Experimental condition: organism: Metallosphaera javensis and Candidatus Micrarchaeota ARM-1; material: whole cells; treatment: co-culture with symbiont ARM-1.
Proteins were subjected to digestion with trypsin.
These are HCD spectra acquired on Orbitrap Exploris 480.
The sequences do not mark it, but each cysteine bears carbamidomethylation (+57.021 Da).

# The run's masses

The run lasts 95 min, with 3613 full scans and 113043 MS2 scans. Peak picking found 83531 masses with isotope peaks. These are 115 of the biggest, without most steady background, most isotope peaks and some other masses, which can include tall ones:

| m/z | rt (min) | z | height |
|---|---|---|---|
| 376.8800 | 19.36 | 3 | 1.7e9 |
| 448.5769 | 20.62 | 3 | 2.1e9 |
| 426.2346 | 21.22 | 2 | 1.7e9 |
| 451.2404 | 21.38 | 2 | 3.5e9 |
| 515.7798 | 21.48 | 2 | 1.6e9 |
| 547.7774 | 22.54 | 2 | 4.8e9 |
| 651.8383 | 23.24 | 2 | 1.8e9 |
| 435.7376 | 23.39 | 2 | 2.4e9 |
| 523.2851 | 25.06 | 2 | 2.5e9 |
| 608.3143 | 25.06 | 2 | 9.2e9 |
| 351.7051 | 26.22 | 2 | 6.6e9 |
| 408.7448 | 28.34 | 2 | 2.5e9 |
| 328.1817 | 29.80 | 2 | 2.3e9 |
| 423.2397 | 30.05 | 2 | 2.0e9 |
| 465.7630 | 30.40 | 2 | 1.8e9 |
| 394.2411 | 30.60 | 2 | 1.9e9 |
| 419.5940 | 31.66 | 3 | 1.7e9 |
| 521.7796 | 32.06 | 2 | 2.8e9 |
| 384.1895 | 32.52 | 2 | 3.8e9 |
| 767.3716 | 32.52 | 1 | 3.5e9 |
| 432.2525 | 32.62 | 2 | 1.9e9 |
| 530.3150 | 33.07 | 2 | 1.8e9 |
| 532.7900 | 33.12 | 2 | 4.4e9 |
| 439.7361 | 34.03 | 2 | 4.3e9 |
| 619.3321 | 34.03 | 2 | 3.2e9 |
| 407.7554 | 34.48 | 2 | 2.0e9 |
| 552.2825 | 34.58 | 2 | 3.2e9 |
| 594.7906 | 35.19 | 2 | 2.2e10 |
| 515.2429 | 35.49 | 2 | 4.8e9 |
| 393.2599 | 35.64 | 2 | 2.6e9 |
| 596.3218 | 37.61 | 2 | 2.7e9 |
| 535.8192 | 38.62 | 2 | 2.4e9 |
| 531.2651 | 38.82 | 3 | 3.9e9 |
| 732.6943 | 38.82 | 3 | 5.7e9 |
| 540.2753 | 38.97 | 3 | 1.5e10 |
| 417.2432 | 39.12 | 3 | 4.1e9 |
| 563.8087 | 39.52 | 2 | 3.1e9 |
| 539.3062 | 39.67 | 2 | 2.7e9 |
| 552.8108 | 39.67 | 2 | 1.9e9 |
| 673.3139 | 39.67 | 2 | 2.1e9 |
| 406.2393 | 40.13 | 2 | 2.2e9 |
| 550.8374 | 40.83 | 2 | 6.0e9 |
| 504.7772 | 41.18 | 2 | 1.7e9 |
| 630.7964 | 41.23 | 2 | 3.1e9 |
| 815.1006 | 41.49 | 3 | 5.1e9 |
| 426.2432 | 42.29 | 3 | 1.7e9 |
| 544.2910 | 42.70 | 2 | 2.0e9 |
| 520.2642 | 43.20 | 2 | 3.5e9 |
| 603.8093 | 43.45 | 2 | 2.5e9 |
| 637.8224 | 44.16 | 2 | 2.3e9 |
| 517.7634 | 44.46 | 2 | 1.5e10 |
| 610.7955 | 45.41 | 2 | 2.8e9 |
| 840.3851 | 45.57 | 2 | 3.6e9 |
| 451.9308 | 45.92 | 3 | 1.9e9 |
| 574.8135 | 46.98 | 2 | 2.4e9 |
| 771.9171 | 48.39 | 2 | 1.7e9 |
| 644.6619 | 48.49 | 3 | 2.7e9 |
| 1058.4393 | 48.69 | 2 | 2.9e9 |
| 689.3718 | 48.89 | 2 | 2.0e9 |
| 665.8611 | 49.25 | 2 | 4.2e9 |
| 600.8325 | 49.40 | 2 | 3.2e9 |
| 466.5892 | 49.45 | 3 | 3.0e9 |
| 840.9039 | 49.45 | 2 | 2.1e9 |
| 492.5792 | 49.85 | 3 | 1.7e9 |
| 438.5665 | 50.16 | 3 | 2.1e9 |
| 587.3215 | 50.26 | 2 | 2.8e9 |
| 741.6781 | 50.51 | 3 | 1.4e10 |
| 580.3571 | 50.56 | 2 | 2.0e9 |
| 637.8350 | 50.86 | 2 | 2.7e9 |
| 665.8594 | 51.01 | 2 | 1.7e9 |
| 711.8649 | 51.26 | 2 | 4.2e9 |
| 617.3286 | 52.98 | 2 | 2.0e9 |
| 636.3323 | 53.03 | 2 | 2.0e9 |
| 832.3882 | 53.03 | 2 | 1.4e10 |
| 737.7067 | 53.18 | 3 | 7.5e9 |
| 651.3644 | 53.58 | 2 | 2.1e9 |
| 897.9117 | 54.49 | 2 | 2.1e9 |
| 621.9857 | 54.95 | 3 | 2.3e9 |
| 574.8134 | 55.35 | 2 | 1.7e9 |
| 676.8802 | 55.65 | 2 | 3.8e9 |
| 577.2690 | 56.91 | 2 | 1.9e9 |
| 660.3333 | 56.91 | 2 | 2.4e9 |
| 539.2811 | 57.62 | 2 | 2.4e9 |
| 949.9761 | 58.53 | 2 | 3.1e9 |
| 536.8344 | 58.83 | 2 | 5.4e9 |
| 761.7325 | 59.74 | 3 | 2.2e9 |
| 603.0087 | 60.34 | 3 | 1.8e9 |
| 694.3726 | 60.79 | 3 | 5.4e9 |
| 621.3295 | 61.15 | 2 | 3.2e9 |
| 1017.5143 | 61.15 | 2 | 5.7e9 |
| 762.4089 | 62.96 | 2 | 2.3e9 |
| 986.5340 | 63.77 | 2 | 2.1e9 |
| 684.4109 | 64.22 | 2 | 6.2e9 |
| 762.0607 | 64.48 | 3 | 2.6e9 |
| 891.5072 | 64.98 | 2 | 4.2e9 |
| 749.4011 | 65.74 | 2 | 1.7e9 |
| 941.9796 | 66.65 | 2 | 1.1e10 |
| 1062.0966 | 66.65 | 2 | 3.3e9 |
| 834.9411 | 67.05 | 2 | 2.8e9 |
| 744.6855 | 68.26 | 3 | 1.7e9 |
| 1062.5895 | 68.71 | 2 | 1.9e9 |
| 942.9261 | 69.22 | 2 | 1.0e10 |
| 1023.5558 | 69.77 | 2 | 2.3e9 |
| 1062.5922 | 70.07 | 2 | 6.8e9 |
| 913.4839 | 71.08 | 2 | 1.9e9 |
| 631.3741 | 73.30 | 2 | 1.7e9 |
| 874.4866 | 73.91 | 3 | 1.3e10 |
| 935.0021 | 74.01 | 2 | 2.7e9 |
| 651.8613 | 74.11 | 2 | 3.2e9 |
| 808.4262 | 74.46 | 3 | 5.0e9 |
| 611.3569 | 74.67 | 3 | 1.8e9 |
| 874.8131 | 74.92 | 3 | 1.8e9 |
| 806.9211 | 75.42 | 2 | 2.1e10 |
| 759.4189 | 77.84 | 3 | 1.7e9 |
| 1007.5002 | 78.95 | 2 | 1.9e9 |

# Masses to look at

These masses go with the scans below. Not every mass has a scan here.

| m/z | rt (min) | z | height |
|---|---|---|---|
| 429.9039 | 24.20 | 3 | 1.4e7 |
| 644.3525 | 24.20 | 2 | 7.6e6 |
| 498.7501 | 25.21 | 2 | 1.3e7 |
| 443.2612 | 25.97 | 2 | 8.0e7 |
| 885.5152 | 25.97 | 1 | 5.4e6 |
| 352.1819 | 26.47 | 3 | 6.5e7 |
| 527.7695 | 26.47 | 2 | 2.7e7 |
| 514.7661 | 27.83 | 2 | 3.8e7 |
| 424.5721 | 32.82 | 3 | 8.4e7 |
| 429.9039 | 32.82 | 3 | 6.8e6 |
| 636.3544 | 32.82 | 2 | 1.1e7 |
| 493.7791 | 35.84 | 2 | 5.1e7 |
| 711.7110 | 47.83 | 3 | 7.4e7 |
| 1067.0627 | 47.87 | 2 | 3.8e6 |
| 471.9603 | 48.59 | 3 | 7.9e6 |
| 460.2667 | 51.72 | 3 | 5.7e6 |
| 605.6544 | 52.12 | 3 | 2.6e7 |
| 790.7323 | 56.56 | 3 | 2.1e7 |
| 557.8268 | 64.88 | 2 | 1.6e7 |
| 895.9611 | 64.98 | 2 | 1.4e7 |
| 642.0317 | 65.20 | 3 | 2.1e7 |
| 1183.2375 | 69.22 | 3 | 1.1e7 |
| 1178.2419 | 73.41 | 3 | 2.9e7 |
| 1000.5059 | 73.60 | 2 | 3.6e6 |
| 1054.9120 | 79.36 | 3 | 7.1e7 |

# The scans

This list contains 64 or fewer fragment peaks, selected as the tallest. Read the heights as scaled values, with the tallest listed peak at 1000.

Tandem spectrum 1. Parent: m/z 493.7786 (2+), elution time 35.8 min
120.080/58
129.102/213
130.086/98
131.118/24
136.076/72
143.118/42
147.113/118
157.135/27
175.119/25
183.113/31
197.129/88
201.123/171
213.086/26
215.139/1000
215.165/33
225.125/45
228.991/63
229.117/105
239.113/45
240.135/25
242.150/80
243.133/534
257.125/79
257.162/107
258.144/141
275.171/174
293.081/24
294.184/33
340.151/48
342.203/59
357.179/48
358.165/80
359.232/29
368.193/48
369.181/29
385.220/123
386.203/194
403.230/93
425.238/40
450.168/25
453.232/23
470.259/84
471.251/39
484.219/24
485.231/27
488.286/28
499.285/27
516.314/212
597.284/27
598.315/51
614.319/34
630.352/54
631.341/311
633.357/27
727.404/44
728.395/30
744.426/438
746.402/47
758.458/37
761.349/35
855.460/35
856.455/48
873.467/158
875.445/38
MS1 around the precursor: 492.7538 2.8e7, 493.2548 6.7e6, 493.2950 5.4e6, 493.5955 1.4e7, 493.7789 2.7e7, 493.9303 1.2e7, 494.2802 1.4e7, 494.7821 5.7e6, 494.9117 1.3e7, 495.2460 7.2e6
Likeliest peptide: LELDIQQK
P(correct): 0.99
Runners-up: none
Assigned peaks: a2 at 215.139; b2 at 243.133; y6 at 744.426; y5 at 631.341; y1-H2O at 129.102; y4 at 516.314; y3-NH3 at 386.203; y2 at 275.171; internal LD-CO at 201.123; y7 at 873.467; y2-NH3 at 258.144; y3-H2O at 385.220; y1 at 147.113; y2-H2O at 257.162; internal LD at 229.117; y1-NH3 at 130.086; y3 at 403.230; internal LDIQ at 470.259; internal IQ at 242.150; internal QQ at 257.125; internal LDI at 342.203; internal DIQ at 357.179; b2-H2O at 225.125; y6-NH3 at 727.404; y7-H2O at 855.460; y5-NH3 at 614.319; y4-NH3 at 499.285; b4-H2O at 453.232

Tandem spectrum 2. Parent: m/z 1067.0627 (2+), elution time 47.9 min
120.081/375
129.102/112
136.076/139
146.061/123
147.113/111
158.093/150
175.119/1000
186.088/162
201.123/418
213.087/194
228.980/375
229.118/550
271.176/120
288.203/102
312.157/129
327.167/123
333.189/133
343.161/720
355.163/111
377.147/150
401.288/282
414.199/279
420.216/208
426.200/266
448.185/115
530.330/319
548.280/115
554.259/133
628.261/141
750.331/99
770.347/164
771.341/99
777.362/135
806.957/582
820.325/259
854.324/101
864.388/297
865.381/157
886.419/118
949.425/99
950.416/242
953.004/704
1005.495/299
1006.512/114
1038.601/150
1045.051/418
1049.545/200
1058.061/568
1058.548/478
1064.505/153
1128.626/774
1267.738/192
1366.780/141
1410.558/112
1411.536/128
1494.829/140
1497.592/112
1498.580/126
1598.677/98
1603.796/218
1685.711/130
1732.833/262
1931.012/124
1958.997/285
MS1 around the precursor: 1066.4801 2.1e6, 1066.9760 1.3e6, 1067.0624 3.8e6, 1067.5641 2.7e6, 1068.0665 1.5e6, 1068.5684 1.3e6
Likeliest peptide: VEYETGAVRPALSTEEIIR
P(correct): 0.90
Runners-up: none
Assigned peaks: y1 at 175.119; y10 at 1128.626; y17²⁺ at 953.004; y15²⁺ at 806.957; p-H2O²⁺ at 1058.061; b2 at 229.118; p-NH3²⁺ at 1058.548; a2 at 201.123; y4 at 530.330; b9 at 1005.495; b18 at 1958.997; y3 at 401.288; b16 at 1732.833; b15 at 1603.796; y1-NH3 at 158.093; y12-NH3 at 1366.780; y14-NH3 at 1494.829; immonium Y at 136.076; a18 at 1931.012; y2-NH3 at 271.176; y2 at 288.203; b7 at 750.331

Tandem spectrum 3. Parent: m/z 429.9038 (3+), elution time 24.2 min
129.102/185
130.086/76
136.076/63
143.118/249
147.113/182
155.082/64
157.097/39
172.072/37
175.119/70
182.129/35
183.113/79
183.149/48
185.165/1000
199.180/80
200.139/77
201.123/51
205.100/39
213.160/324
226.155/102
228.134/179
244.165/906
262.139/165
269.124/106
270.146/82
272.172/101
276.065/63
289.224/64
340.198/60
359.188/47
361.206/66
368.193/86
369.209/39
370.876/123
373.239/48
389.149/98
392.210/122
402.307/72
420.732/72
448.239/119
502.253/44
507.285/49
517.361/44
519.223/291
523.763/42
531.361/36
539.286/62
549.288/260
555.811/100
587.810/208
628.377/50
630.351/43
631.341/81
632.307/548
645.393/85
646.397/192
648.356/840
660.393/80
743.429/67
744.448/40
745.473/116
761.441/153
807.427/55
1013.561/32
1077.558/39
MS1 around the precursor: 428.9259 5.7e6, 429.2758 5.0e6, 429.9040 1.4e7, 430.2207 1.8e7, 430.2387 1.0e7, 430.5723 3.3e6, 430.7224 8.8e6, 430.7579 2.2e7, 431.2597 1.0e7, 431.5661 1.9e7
Likeliest peptide: IPGNVM(+15.99)EEIK(+14.02)K
P(correct): 0.40
Runners-up: none
Assigned peaks: y10²⁺ at 587.810; y1-H2O at 129.102; y1 at 147.113; y10³⁺ at 392.210; y10-CH4SO²⁺ at 555.811; y5 at 660.393; y1-NH3 at 130.086; y3 at 402.307; y6-CH4SO at 743.429; y2 at 289.224; y9²⁺ at 539.286; y6 at 807.427; y9-CH4SO²⁺ at 507.285; a2 at 183.149; y9 at 1077.558; y9-CH4SO at 1013.561

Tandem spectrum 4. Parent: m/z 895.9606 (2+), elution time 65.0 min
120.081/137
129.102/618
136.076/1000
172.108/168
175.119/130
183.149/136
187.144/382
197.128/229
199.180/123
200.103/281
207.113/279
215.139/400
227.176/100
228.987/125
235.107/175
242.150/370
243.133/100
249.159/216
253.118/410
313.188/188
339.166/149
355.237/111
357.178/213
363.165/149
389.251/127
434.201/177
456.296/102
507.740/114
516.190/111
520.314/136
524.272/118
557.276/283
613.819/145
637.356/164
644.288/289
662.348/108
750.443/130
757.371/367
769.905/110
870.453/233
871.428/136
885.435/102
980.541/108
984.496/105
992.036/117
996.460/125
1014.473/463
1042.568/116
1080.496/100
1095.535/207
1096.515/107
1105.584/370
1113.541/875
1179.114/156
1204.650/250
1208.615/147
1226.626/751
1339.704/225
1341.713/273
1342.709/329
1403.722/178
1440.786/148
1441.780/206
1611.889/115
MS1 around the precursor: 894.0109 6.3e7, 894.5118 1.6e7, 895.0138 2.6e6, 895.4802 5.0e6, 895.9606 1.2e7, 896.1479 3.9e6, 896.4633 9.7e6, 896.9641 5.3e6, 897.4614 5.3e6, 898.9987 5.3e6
Likeliest peptide: no confident match

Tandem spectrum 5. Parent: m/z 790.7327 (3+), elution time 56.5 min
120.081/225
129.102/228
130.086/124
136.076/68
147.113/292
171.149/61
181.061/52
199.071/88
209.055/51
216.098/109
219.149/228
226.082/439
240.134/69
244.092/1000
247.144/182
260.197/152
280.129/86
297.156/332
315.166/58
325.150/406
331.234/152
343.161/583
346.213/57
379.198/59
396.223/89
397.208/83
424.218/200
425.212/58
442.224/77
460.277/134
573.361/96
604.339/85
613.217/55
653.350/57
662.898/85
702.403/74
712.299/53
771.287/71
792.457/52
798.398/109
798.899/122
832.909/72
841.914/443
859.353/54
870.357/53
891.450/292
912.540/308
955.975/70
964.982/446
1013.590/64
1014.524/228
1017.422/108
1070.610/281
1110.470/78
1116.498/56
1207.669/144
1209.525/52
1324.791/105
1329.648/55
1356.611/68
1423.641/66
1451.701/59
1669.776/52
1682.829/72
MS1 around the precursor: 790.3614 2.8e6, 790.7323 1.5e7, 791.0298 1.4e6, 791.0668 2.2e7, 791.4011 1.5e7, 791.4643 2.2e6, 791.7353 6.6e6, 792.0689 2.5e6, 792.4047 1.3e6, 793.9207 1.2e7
Likeliest peptide: ENVVFVSGSDEHGTPIEIEAIK
P(correct): 0.99
Runners-up: none
Assigned peaks: b2 at 244.092; b3 at 343.161; y18²⁺ at 964.982; y16²⁺ at 841.914; b2-H2O at 226.082; b3-H2O at 325.150; y8 at 912.540; y1 at 147.113; y17²⁺ at 891.450; y10 at 1070.610; y1-H2O at 129.102; internal VF-CO at 219.149; y19²⁺ at 1014.524; immonium F at 120.081; b4-H2O at 424.218; internal VF at 247.144; y3 at 331.234; y2 at 260.197; y11 at 1207.669; y4 at 460.277; y1-NH3 at 130.086; y15²⁺ iso1 at 798.899; a2 at 216.098; y15²⁺ at 798.398; y5 at 573.361; y11²⁺ at 604.339; y6 at 702.403; y16 at 1682.829; y16-H2O²⁺ at 832.909; y9 at 1013.590; a3 at 315.166; internal VVF at 346.213; internal PIEIEA at 653.350

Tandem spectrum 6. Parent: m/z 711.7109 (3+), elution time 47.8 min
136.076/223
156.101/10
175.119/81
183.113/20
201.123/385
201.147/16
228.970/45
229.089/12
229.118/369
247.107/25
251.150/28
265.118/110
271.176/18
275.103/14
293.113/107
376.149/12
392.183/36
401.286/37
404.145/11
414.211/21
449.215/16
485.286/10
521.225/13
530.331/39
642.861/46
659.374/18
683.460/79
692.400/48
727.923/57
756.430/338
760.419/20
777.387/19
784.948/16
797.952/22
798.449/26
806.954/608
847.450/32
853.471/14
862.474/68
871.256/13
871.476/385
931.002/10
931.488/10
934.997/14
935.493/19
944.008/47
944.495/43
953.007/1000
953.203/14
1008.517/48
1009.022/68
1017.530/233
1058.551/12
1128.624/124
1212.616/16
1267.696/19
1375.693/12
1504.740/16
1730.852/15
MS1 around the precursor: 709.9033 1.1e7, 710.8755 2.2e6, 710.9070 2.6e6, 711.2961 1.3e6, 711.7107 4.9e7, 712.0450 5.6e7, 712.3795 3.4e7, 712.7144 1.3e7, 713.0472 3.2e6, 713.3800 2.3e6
The same neutral mass as scan 2, in a different charge state and at about the same time. Shared peaks include scan 2's b2, y1, y3, y4, y10, y15²⁺ and y17²⁺.
Likeliest peptide: VEYETGAVRPALSTEEIIR
P(correct): 0.99
Runners-up: none
Assigned peaks: y17²⁺ at 953.007; y15²⁺ at 806.954; a2 at 201.123; y16²⁺ at 871.476; b2 at 229.118; y14²⁺ at 756.430; y18²⁺ at 1017.530; immonium Y at 136.076; y10 at 1128.624; internal EY-CO at 265.118; internal EY at 293.113; y1 at 175.119; y16-H2O²⁺ at 862.474; y18-NH3²⁺ at 1009.022; y13²⁺ at 727.923; y18-H2O²⁺ at 1008.517; y12²⁺ at 692.400; y17-H2O²⁺ at 944.008; y11²⁺ at 642.861; y17-NH3²⁺ at 944.495; y4 at 530.331; y3 at 401.286; b3 at 392.183; y7 at 847.450; y15-NH3²⁺ at 798.449; y15-H2O²⁺ at 797.952; y6 at 760.419; y11-NH3 at 1267.696; y2-NH3 at 271.176; y5 at 659.374; y3²⁺ at 201.147; internal EY-H2O at 275.103; b4 at 521.225

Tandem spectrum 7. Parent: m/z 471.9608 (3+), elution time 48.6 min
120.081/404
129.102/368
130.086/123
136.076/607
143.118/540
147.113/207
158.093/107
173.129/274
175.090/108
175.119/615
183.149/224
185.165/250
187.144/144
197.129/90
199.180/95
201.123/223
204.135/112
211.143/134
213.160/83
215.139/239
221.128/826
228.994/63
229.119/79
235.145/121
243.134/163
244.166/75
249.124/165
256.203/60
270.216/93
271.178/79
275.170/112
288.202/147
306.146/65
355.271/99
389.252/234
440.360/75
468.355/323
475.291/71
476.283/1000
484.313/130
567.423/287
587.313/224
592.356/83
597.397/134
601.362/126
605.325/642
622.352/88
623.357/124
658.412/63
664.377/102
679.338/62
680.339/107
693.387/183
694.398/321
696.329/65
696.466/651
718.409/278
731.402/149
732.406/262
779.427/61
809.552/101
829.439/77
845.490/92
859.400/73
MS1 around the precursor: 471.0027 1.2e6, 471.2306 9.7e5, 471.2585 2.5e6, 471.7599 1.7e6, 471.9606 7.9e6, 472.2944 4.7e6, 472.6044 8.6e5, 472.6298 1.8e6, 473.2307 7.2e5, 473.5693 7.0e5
Likeliest peptide: VIK(+14.02)LVELESTIR
P(correct): 0.90
Runners-up: none
Assigned peaks: y4 at 476.283; b6 at 696.466; y5 at 605.325; y1 at 175.119; b4 at 468.355; b5 at 567.423; y6 at 718.409; a2 at 185.165; internal TI at 215.139; y3 at 389.252; y5-H2O at 587.313; internal VE-CO at 201.123; internal EL at 243.134; y2 at 288.202; internal TI-CO at 187.144; internal K(+14.02)LVE at 484.313; y10²⁺ at 601.362; y1-NH3 at 158.093; b7 at 809.552; b3 at 355.271; internal TI-H2O at 197.129; b2 at 213.160; y10-H2O²⁺ at 592.356; y2-NH3 at 271.178; internal VE at 229.119; y7-H2O at 829.439; a4 at 440.360; internal IK(+14.02) at 256.203

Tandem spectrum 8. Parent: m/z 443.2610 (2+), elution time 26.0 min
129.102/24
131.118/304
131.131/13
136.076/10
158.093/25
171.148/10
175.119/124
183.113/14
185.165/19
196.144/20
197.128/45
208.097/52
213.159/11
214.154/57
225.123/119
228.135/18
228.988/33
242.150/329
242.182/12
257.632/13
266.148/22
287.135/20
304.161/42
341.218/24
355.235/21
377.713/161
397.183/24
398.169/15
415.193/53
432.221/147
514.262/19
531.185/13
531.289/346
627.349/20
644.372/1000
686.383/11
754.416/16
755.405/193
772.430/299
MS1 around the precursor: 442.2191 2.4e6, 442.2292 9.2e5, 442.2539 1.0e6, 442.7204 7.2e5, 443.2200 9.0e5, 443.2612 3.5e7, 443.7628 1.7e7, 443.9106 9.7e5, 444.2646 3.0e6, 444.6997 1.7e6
Likeliest peptide: IQIVQER
P(correct): 0.99
Runners-up: none
Assigned peaks: y5 at 644.372; y4 at 531.289; b2 at 242.150; y6 at 772.430; y6-NH3 at 755.405; y6-H2O²⁺ at 377.713; y3 at 432.221; y1 at 175.119; b2-NH3 at 225.123; a2 at 214.154; y3-NH3 at 415.193; y2 at 304.161; y1-NH3 at 158.093; internal QIV at 341.218; y4²⁺ at 266.148; b3 at 355.235; y5-NH3 at 627.349; y2-NH3 at 287.135; internal IV-CO at 185.165; y4-NH3 at 514.262; internal VQ at 228.135; y6-H2O at 754.416; y4-NH3²⁺ at 257.632; internal IV at 213.159

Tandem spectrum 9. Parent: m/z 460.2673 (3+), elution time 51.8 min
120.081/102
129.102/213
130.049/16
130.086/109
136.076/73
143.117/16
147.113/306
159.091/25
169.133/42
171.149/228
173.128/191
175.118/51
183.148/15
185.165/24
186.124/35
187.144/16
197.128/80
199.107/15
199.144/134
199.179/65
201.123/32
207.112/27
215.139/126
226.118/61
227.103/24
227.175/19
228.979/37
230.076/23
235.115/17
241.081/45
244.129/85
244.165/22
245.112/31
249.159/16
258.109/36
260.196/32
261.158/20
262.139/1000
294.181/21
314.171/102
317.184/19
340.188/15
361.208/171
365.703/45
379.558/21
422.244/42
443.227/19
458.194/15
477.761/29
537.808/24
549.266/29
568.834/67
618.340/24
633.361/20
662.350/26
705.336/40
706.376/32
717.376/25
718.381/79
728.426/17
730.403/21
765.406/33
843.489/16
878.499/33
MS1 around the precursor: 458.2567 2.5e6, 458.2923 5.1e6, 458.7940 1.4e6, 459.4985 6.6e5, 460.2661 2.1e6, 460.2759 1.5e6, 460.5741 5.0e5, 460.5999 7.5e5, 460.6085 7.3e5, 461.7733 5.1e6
Likeliest peptide: ELPLRHPELFK
P(correct): 0.99
Runners-up: none
Assigned peaks: y1 at 147.113; y1-H2O at 129.102; a2 at 215.139; y1-NH3 at 130.086; immonium F at 120.081; y9²⁺ at 568.834; b7²⁺ at 422.244; b8-H2O²⁺ at 477.761; internal PLRHPE at 730.403; y9³⁺ at 379.558; y2 at 294.181; y5 at 633.361; y5²⁺ at 317.184; b6-H2O at 728.426; b7 at 843.489; b3 at 340.188

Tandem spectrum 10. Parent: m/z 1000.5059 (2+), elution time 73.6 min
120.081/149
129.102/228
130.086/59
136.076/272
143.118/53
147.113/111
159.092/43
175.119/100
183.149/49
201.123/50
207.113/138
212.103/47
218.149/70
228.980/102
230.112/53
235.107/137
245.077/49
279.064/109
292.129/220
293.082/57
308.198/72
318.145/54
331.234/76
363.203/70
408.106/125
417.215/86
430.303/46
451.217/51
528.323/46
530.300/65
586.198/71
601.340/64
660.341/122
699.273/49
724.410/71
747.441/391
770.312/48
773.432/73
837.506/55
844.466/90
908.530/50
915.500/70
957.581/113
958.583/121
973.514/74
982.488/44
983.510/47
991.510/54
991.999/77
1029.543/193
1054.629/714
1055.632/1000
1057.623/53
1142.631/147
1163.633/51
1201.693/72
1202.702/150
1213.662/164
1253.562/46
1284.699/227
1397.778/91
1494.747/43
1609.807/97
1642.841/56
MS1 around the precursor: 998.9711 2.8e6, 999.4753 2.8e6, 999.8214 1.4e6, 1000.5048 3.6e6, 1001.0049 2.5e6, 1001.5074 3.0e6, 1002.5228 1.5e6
Likeliest peptide: AYGVDM(+15.99)EFLPLPGYVLAK at M+1
P(correct): 0.85
Runners-up: none
Assigned peaks: y7 at 747.441; immonium Y at 136.076; y1-H2O at 129.102; b3 at 292.129; immonium F at 120.081; a2 at 207.113; b2 at 235.107; y9 iso1 at 958.583; y9 at 957.581; y1 at 147.113; internal PGYV at 417.215; y3 at 331.234; internal PLP at 308.198; y2 at 218.149; internal PGYVL at 530.300; y1-NH3 at 130.086; internal PGY at 318.145; p-NH3²⁺ at 991.510; y2-NH3 at 201.123; y4 at 430.303

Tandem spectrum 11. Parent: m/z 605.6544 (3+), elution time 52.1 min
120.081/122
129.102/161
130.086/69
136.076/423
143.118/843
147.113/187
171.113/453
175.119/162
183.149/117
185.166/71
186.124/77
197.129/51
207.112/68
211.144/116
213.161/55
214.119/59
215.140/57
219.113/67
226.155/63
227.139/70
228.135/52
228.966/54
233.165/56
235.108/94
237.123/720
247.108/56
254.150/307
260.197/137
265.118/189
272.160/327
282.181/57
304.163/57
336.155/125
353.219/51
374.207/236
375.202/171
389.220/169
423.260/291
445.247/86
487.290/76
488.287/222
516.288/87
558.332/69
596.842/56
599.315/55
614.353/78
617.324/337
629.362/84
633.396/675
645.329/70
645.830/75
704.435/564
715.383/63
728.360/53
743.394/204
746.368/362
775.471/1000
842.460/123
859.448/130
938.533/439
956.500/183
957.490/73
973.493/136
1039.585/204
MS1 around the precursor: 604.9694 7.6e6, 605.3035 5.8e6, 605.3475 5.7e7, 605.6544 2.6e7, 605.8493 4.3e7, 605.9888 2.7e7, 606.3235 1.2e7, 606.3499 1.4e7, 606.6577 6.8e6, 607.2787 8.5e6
Likeliest peptide: KVALSDEVNLEELAER
P(correct): 0.99
Runners-up: none
Assigned peaks: y6 at 746.368; y5 at 617.324; internal ALS at 272.160; internal ALS-H2O at 254.150; y4 at 488.287; b7 at 743.394; b9 at 956.500; y3 at 375.202; y1 at 175.119; y8 at 973.493; y7 at 859.448; b8 at 842.460; b2-NH3 at 211.144; b6 at 614.353; y2 at 304.163; b3-NH3 at 282.181; y5-H2O at 599.315; y6-H2O at 728.360

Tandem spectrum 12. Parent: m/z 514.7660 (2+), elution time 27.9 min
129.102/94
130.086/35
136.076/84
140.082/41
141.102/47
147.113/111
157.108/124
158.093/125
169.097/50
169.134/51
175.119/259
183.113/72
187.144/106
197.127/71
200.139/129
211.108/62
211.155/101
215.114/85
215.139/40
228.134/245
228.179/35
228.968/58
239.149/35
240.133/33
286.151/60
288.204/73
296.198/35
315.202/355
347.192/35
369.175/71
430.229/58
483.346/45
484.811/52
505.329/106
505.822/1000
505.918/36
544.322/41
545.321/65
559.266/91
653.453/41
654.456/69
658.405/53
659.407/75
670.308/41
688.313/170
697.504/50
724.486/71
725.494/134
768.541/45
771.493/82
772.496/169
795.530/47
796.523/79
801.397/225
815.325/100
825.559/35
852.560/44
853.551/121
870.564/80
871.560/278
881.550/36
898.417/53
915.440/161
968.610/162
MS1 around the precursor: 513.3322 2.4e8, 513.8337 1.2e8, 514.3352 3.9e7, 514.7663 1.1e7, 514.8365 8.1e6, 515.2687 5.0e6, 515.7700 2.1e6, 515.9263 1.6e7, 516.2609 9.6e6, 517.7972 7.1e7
Likeliest peptide: INIEEDPAK
P(correct): 0.99
Runners-up: none
Assigned peaks: y3 at 315.202; b2 at 228.134; y7 at 801.397; y6 at 688.313; y8 at 915.440; a2 at 200.139; y1 at 147.113; y1-H2O at 129.102; y5 at 559.266; b2-NH3 at 211.108; y4 at 430.229; y8-NH3 at 898.417; y6-H2O at 670.308; y1-NH3 at 130.086

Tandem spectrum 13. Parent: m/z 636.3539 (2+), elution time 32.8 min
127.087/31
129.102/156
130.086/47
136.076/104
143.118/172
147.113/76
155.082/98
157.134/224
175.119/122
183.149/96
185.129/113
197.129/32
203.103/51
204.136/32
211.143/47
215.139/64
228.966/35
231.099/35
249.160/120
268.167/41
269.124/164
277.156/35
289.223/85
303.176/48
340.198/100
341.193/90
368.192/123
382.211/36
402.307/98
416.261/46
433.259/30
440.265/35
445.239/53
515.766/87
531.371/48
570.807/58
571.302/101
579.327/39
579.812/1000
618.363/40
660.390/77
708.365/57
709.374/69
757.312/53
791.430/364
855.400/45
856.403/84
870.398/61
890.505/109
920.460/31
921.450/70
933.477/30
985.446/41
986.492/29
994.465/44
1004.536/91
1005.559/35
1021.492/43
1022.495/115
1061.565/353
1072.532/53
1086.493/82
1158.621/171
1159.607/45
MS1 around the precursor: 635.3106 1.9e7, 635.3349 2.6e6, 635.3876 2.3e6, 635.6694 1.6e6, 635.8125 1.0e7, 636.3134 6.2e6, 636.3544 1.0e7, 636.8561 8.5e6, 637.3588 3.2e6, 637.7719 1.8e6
Likeliest peptide: IPGNVMEEIK(+14.02)K
P(correct): 0.90
Runners-up: none
Assigned peaks: y10²⁺ at 579.812; y6 at 791.430; y9 at 1061.565; y10 at 1158.621; internal PGN at 269.124; y1-H2O at 129.102; internal PGNV at 368.192; y7 at 890.505; y10-NH3²⁺ at 571.302; internal PG at 155.082; y3 at 402.307; a2 at 183.149; y8 at 1004.536; y2 at 289.223; y5 at 660.390; y1 at 147.113; b8 at 870.398; y10-H2O²⁺ at 570.807; y1-NH3 at 130.086; b2 at 211.143; b3 at 268.167; b4 at 382.211; internal PG-CO at 127.087

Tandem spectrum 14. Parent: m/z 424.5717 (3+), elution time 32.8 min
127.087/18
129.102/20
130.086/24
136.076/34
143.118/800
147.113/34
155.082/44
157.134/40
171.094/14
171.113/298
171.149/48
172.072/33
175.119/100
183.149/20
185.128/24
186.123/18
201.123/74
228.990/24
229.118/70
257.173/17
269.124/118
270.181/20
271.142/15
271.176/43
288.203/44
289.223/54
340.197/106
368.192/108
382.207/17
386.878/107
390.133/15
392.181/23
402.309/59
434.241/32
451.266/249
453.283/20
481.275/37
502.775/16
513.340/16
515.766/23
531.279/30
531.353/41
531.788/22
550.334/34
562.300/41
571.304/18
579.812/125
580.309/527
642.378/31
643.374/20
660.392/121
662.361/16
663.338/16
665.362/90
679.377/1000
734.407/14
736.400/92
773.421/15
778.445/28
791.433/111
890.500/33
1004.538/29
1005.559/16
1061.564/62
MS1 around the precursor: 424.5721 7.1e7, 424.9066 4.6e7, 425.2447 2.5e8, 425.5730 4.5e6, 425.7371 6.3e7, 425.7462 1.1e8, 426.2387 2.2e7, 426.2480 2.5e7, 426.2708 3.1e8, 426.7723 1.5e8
The same neutral mass as scan 13, in a different charge state and at about the same time. Recurring here: that scan's y2, y3, y5, y6, y7, y8, y9 and y10²⁺.
Likeliest peptide: IPGNVMEEIK(+14.02)K
P(correct): 0.90
Runners-up: none
Assigned peaks: y10²⁺ at 579.812; y5 at 660.392; y6 at 791.433; y10³⁺ at 386.878; y9 at 1061.564; y3 at 402.309; y2 at 289.223; y4 at 531.353; b5 at 481.275; y1 at 147.113; y7 at 890.500; y5-H2O at 642.378; y8 at 1004.538; y1-NH3 at 130.086; a5 at 453.283; y1-H2O at 129.102; a2 at 183.149; y10-NH3²⁺ at 571.304; b4 at 382.207; y4-H2O²⁺ at 257.173; y8²⁺ at 502.775; y4-H2O at 513.340; y6-H2O at 773.421

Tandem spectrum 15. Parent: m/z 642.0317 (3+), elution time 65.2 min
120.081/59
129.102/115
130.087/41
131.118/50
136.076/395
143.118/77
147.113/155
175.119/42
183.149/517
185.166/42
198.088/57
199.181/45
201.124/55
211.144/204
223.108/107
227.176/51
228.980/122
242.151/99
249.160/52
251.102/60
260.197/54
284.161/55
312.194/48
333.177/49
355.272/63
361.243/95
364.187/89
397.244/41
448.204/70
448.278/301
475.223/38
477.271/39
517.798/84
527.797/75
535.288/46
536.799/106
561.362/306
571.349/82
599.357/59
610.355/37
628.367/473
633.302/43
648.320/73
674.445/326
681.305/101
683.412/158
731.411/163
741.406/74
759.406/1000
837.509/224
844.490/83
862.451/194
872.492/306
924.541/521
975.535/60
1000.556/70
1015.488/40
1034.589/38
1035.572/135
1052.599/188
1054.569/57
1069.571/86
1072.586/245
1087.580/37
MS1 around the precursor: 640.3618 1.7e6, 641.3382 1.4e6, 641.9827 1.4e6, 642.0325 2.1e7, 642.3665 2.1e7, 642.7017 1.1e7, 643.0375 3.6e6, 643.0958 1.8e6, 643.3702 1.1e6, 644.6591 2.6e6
Likeliest peptide: K(+14.02)VLSEGMLQSYLISTLK
P(correct): 0.85
Runners-up: none
Assigned peaks: b7 at 759.406; y8 at 924.541; b6 at 628.367; immonium Y at 136.076; y6 at 674.445; y5 at 561.362; b8 at 872.492; y4 at 448.278; y7 at 837.509; y9 at 1052.599; a7 at 731.411; y1 at 147.113; y9-NH3 at 1035.572; y1-H2O at 129.102; internal SY-CO at 223.108; internal LQ at 242.151; y3 at 361.243; internal SYL at 364.187; b10-H2O at 1069.571; y9-H2O²⁺ at 517.798; b5 at 571.349; b9 at 1000.556; b3 at 355.272; internal SY at 251.102; internal LS at 201.124; y2 at 260.197; internal LI at 227.176; b10-H2O²⁺ at 535.288; internal LI-CO at 199.181; y1-NH3 at 130.087; internal SYLI at 477.271; y9-H2O at 1034.589; b10 at 1087.580; b6-H2O at 610.355

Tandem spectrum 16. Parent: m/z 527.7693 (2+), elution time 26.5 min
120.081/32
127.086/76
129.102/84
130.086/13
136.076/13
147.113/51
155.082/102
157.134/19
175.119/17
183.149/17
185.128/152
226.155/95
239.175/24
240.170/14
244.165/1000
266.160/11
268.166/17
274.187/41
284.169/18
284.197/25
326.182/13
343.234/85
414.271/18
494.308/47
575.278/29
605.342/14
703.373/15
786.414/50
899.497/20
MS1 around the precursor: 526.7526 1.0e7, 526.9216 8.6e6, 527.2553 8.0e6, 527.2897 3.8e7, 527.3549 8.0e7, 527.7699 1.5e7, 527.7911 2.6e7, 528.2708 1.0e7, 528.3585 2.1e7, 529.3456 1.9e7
Likeliest peptide: FGFKGEDVR
P(correct): 0.90
Runners-up: none
Assigned peaks: y2 at 274.187; immonium F at 120.081; y5 at 575.278; y1 at 175.119; y6 at 703.373

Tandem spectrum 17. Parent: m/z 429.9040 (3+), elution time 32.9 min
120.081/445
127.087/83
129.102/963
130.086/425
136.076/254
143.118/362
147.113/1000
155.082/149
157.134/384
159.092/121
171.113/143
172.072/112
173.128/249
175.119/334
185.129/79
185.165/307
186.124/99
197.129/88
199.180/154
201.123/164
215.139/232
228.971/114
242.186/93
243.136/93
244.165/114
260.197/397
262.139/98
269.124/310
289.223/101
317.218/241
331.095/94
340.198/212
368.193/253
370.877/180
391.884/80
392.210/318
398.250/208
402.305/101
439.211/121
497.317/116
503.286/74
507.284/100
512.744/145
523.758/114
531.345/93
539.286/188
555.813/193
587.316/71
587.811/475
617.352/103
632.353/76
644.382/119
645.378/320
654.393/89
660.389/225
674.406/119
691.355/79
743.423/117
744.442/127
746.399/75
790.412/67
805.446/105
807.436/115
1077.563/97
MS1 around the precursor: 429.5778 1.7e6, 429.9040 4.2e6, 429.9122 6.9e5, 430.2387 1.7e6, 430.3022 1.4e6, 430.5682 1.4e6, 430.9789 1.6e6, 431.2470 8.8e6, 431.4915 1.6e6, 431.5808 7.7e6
Relative to scan 14, the neutral mass is about 16.00 Da heavier. Recurring here: that scan's y1, y2, y3, y4 and y5. Moved by the same mass, divided by the ion's charge: scan 14's y6 to 807.436, y9 to 1077.563, y10²⁺ to 587.811, y10³⁺ to 392.210.
Likeliest peptide: IPGNVM(+15.99)EEIK(+14.02)K
P(correct): 0.90
Runners-up: none
Assigned peaks: y1 at 147.113; y1-H2O at 129.102; y10²⁺ at 587.811; y1-NH3 at 130.086; y10³⁺ at 392.210; internal PGN at 269.124; internal PGNV at 368.193; y5 at 660.389; y10-CH4SO²⁺ at 555.813; y9²⁺ at 539.286; y6 at 807.436; y2 at 289.223; y3 at 402.305; y9-CH4SO²⁺ at 507.284; y9 at 1077.563; y4 at 531.345; y6-NH3 at 790.412

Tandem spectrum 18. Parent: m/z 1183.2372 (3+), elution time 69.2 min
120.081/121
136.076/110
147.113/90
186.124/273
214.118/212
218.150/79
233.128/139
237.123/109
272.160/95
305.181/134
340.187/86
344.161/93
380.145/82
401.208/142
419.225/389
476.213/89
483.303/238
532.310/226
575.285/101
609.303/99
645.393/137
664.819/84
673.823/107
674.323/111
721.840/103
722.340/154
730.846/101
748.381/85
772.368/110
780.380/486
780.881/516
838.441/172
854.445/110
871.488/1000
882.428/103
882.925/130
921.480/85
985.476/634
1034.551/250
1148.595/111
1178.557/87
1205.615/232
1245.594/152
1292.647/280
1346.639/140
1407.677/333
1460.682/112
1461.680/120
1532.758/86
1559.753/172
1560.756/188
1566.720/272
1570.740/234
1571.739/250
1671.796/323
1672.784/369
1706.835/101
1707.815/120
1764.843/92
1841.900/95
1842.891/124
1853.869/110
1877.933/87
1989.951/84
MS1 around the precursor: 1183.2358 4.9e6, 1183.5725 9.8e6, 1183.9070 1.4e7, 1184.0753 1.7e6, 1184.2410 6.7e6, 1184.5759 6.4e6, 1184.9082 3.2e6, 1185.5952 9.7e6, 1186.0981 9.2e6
Likeliest peptide: NVIRPEEM(+15.99)PYTNVFGITYDSGNYPELLNSAK
P(correct): 0.99
Runners-up: none
Assigned peaks: y8 at 871.488; b8 at 985.476; b13²⁺ iso1 at 780.881; b13²⁺ at 780.380; y4 at 419.225; y13 at 1407.677; y15 at 1671.796; y12 at 1292.647; a2 at 186.124; y9 at 1034.551; y14 iso1 at 1571.739; b4 at 483.303; y14 at 1570.740; y11 at 1205.615; y5 at 532.310; b2 at 214.118; b13 iso1 at 1560.756; b7 at 838.441; b13 at 1559.753; b12-H2O²⁺ iso1 at 722.340; b10 at 1245.594; b11 at 1346.639; y6 at 645.393; y3 at 305.181; b15²⁺ iso1 at 882.925; y17 iso1 at 1842.891; immonium F at 120.081; b12 iso1 at 1461.680; b12 at 1460.682; y10 at 1148.595; b11²⁺ iso1 at 674.323; immonium Y at 136.076; b11²⁺ at 673.823; b12-H2O²⁺ at 721.840; b15²⁺ at 882.428; internal PYTNV at 575.285; b14 at 1706.835; b12²⁺ at 730.846; y17 at 1841.900; internal GIT at 272.160; y1 at 147.113; internal PYTN at 476.213; internal PEL at 340.187; b8-CH4SO at 921.480; b11-H2O²⁺ at 664.819; internal TYD at 380.145; y2 at 218.150

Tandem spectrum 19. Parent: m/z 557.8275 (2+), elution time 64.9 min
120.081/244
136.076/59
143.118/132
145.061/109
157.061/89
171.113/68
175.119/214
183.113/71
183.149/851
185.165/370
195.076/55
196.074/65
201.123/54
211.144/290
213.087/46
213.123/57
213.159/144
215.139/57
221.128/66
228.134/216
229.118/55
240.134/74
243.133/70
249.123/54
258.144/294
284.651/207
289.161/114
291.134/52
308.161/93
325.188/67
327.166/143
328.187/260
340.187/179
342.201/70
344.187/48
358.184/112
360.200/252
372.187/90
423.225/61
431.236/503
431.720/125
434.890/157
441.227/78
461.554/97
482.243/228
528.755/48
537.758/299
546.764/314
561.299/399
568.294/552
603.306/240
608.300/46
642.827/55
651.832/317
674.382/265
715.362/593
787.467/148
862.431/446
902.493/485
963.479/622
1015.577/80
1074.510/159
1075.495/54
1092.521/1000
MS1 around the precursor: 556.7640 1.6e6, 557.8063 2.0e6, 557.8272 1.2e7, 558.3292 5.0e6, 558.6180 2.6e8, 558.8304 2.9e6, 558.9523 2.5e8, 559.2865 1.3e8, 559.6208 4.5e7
Likeliest peptide: VLDLLGTLDR
P(correct): 0.95
Runners-up: none
Assigned peaks: y8 at 902.493; y5 at 561.299; a2 at 185.165; y6 at 674.382; b3 at 328.187; y1 at 175.119; y7 at 787.467; b2 at 213.159; y9 at 1015.577
Another precursor seems to contribute: SGLNPIETFFHAAGGR (3+, m/z 558.62): b2 at 145.061; b3 at 258.144; y3 at 289.161; y4 at 360.200; b4 at 372.187; y5 at 431.236; y6 at 568.294; y7 at 715.362; y8 at 862.431; y9 at 963.479; y10 at 1092.521

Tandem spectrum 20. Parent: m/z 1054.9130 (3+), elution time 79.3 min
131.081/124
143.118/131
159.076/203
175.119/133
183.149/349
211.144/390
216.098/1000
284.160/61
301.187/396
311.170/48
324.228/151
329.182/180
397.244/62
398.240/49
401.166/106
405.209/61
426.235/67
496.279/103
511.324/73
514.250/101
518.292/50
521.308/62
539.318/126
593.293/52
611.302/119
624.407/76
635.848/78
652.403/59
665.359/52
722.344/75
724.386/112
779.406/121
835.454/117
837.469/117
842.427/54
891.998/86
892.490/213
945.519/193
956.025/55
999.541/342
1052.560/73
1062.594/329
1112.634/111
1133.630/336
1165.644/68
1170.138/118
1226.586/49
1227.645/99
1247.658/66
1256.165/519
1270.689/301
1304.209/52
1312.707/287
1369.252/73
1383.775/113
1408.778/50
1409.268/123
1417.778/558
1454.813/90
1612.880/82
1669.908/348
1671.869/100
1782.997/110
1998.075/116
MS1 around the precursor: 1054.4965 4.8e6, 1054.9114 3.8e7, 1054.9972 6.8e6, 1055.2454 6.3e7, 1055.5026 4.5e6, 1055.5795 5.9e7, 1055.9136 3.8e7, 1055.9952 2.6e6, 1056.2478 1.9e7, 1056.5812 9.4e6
Likeliest peptide: SAGLPLLGDDLISQIGGTALHAGIINFLTER
P(correct): 0.99
Runners-up: none
Assigned peaks: b3 at 216.098; y27²⁺ at 1417.778; y24²⁺ at 1256.165; a4 at 301.187; internal LP at 211.144; internal LP-CO at 183.149; y16 at 1669.908; y19²⁺ at 999.541; y10 at 1133.630; y9 at 1062.594; y11 at 1270.689; y25²⁺ at 1312.707; y7 at 892.490; b2 at 159.076; b4 at 329.182; internal LPL at 324.228; y1 at 175.119; b6 at 539.318; a2 at 131.081; y27-NH3²⁺ at 1409.268; y6 at 779.406; internal PLLGDD at 611.302; y22²⁺ at 1170.138; y16²⁺ at 835.454; y19 at 1998.075; y12 at 1383.775; y21²⁺ at 1112.634; y17 at 1782.997; internal LGDD at 401.166; internal PLLGD at 496.279; y23²⁺ at 1227.645; y13 at 1454.813; y17²⁺ at 891.998; y15 at 1612.880; y11²⁺ at 635.848; a7 at 624.407; a6 at 511.324; b11 at 1052.560; y26²⁺ at 1369.252; b12 at 1165.644; b5 at 426.235; y24-NH3²⁺ at 1247.658; b6-H2O at 521.308; y3 at 405.209; b7 at 652.403; y18²⁺ at 956.025; y5 at 665.359; y27-H2O²⁺ at 1408.778; y4 at 518.292; a5 at 398.240; b4-H2O at 311.170

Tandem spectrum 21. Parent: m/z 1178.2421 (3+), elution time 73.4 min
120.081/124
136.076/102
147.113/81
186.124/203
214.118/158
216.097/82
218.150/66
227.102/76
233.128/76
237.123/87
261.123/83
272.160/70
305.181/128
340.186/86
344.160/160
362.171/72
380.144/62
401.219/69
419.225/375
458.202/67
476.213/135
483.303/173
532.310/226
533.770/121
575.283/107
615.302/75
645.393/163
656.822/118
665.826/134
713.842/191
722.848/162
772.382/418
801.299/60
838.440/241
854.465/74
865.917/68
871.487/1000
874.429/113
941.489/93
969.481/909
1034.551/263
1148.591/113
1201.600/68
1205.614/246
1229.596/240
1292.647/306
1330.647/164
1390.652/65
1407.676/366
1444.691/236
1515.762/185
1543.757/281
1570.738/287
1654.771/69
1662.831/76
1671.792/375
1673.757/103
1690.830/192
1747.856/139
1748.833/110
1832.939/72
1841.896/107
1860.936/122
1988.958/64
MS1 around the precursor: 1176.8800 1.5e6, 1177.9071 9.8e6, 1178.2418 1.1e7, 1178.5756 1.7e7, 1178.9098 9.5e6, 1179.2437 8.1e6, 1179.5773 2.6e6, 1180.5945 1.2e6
Likeliest peptide: NVIRPEEMPYTNVFGITYDSGNYPELLNSAK at M+1
P(correct): 0.99
Runners-up: none
Assigned peaks: y8 at 871.487; b8 at 969.481; b13²⁺ at 772.382; y15 at 1671.792; y4 at 419.225; y13 at 1407.676; y12 at 1292.647; y14 at 1570.738; b13 at 1543.757; y9 at 1034.551; y11 at 1205.614; b7 at 838.440; b10 at 1229.596; b12 at 1444.691; y5 at 532.310; a2 at 186.124; b14 at 1690.830; b12-H2O²⁺ at 713.842; a13 at 1515.762; b4 at 483.303; b11 at 1330.647; y6 at 645.393; b12²⁺ at 722.848; internal PYT-H2O at 344.160; b2 at 214.118; b15 at 1747.856; internal PYTN at 476.213; b11²⁺ at 665.826; y3 at 305.181; immonium F at 120.081; b16 at 1860.936; b9²⁺ at 533.770; b11-H2O²⁺ at 656.822; b15²⁺ at 874.429; y10 at 1148.591; internal PYTNV at 575.283; y17 at 1841.896; immonium Y at 136.076; a8 at 941.489; internal PEL at 340.186; internal PY at 261.123; internal TN at 216.097; y1 at 147.113; a14 at 1662.831; internal PY-CO at 233.128; internal PE at 227.102; b10²⁺ at 615.302; y8-NH3 at 854.465; a16 at 1832.939; internal PYT at 362.171; internal GIT at 272.160; y15-NH3 at 1654.771; b15-NH3²⁺ at 865.917; a10 at 1201.600; y2 at 218.150; y13-NH3 at 1390.652; y18 at 1988.958; internal TYD at 380.144

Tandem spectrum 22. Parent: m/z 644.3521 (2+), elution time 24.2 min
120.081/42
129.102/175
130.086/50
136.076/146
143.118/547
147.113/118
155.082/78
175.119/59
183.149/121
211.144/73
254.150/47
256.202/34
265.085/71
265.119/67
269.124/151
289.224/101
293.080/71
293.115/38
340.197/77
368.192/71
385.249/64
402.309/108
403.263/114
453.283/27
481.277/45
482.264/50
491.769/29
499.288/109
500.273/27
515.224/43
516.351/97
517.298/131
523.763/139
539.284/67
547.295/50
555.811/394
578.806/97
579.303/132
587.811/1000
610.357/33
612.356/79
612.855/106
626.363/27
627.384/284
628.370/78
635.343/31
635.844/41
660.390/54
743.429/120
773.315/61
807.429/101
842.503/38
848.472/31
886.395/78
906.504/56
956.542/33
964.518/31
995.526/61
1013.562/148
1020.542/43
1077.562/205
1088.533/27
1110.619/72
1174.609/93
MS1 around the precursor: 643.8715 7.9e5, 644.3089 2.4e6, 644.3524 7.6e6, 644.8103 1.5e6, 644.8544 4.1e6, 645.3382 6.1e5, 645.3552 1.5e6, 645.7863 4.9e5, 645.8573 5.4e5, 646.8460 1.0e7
The same neutral mass as scan 17, in a different charge state, but 9 min earlier. The peaks in common include scan 17's y1, y2, y3, y5, y6, y9, y9²⁺ and y10²⁺.
Likeliest peptide: IPGNVM(+15.99)EEIK(+14.02)K
P(correct): 0.90
Runners-up: none
Assigned peaks: y10²⁺ at 587.811; y10-CH4SO²⁺ at 555.811; y9 at 1077.562; y1-H2O at 129.102; internal PGN at 269.124; y9-CH4SO at 1013.562; y10-NH3²⁺ at 579.303; a2 at 183.149; y6-CH4SO at 743.429; y1 at 147.113; y3 at 402.309; p-CH4SO²⁺ iso1 at 612.855; y2 at 289.224; y6 at 807.429; y10-H2O²⁺ at 578.806; y10 at 1174.609; p-CH4SO²⁺ at 612.356; b8 at 886.395; b2 at 211.144; y10-CH4SO at 1110.619; internal PGNV at 368.192; y9²⁺ at 539.284; y7 at 906.504; y5 at 660.390; y1-NH3 at 130.086; b5 at 481.277; y8 at 1020.542; p-NH3²⁺ at 635.844; y7-CH4SO at 842.503; y8-CH4SO at 956.542; p-H2O²⁺ at 635.343; a5 at 453.283

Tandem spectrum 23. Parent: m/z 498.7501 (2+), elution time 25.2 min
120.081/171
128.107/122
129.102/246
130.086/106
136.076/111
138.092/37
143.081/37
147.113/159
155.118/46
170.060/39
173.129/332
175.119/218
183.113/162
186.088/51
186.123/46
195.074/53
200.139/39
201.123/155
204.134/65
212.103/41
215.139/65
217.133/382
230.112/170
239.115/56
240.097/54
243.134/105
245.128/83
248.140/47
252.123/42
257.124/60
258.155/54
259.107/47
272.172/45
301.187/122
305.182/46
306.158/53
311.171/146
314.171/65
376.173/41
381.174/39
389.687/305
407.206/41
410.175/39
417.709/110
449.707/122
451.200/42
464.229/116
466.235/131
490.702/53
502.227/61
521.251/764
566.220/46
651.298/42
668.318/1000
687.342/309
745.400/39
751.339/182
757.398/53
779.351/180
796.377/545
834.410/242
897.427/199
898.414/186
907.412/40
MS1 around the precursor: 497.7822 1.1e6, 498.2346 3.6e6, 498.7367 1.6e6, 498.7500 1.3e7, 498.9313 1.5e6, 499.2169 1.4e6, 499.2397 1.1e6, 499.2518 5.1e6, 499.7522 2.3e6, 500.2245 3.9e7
Likeliest peptide: VTQFGGTMR
P(correct): 0.99
Runners-up: none
Assigned peaks: y6 at 668.318; y5 at 521.251; y7 at 796.377; a2 at 173.129; y7-H2O²⁺ at 389.687; y1 at 175.119; y8 at 897.427; y7-NH3 at 779.351; immonium F at 120.081; internal TQ at 230.112; b2-H2O at 183.113; b2 at 201.123; b3-H2O at 311.171; a3 at 301.187; y4 at 464.229; y2 at 306.158; y5-H2O²⁺ at 252.123; y6-NH3 at 651.298; y3 at 407.206; internal TQ-H2O at 212.103

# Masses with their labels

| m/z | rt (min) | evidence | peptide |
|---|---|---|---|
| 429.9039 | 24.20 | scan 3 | IPGNVM(+15.99)EEIK(+14.02)K (only a guess) |
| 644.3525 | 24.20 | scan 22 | IPGNVM(+15.99)EEIK(+14.02)K |
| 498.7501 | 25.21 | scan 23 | VTQFGGTMR |
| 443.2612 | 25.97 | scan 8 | IQIVQER |
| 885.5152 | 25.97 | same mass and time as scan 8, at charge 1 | IQIVQER |
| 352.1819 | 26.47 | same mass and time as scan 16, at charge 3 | FGFKGEDVR |
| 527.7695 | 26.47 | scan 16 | FGFKGEDVR |
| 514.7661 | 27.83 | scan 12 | INIEEDPAK |
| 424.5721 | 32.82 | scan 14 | IPGNVMEEIK(+14.02)K |
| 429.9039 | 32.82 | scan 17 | IPGNVM(+15.99)EEIK(+14.02)K |
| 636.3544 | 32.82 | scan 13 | IPGNVMEEIK(+14.02)K |
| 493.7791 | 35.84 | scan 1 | LELDIQQK |
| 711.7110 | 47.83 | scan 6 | VEYETGAVRPALSTEEIIR |
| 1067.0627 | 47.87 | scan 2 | VEYETGAVRPALSTEEIIR |
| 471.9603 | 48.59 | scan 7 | VIK(+14.02)LVELESTIR |
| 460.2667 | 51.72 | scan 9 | ELPLRHPELFK |
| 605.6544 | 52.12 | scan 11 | KVALSDEVNLEELAER |
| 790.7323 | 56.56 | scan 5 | ENVVFVSGSDEHGTPIEIEAIK |
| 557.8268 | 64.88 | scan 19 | VLDLLGTLDR |
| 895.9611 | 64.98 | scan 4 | unassigned |
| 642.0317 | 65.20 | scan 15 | K(+14.02)VLSEGMLQSYLISTLK |
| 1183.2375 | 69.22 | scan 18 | NVIRPEEM(+15.99)PYTNVFGITYDSGNYPELLNSAK |
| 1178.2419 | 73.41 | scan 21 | NVIRPEEMPYTNVFGITYDSGNYPELLNSAK at M+1 |
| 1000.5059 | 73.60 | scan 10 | AYGVDM(+15.99)EFLPLPGYVLAK at M+1 |
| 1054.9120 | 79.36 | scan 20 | SAGLPLLGDDLISQIGGTALHAGIINFLTER |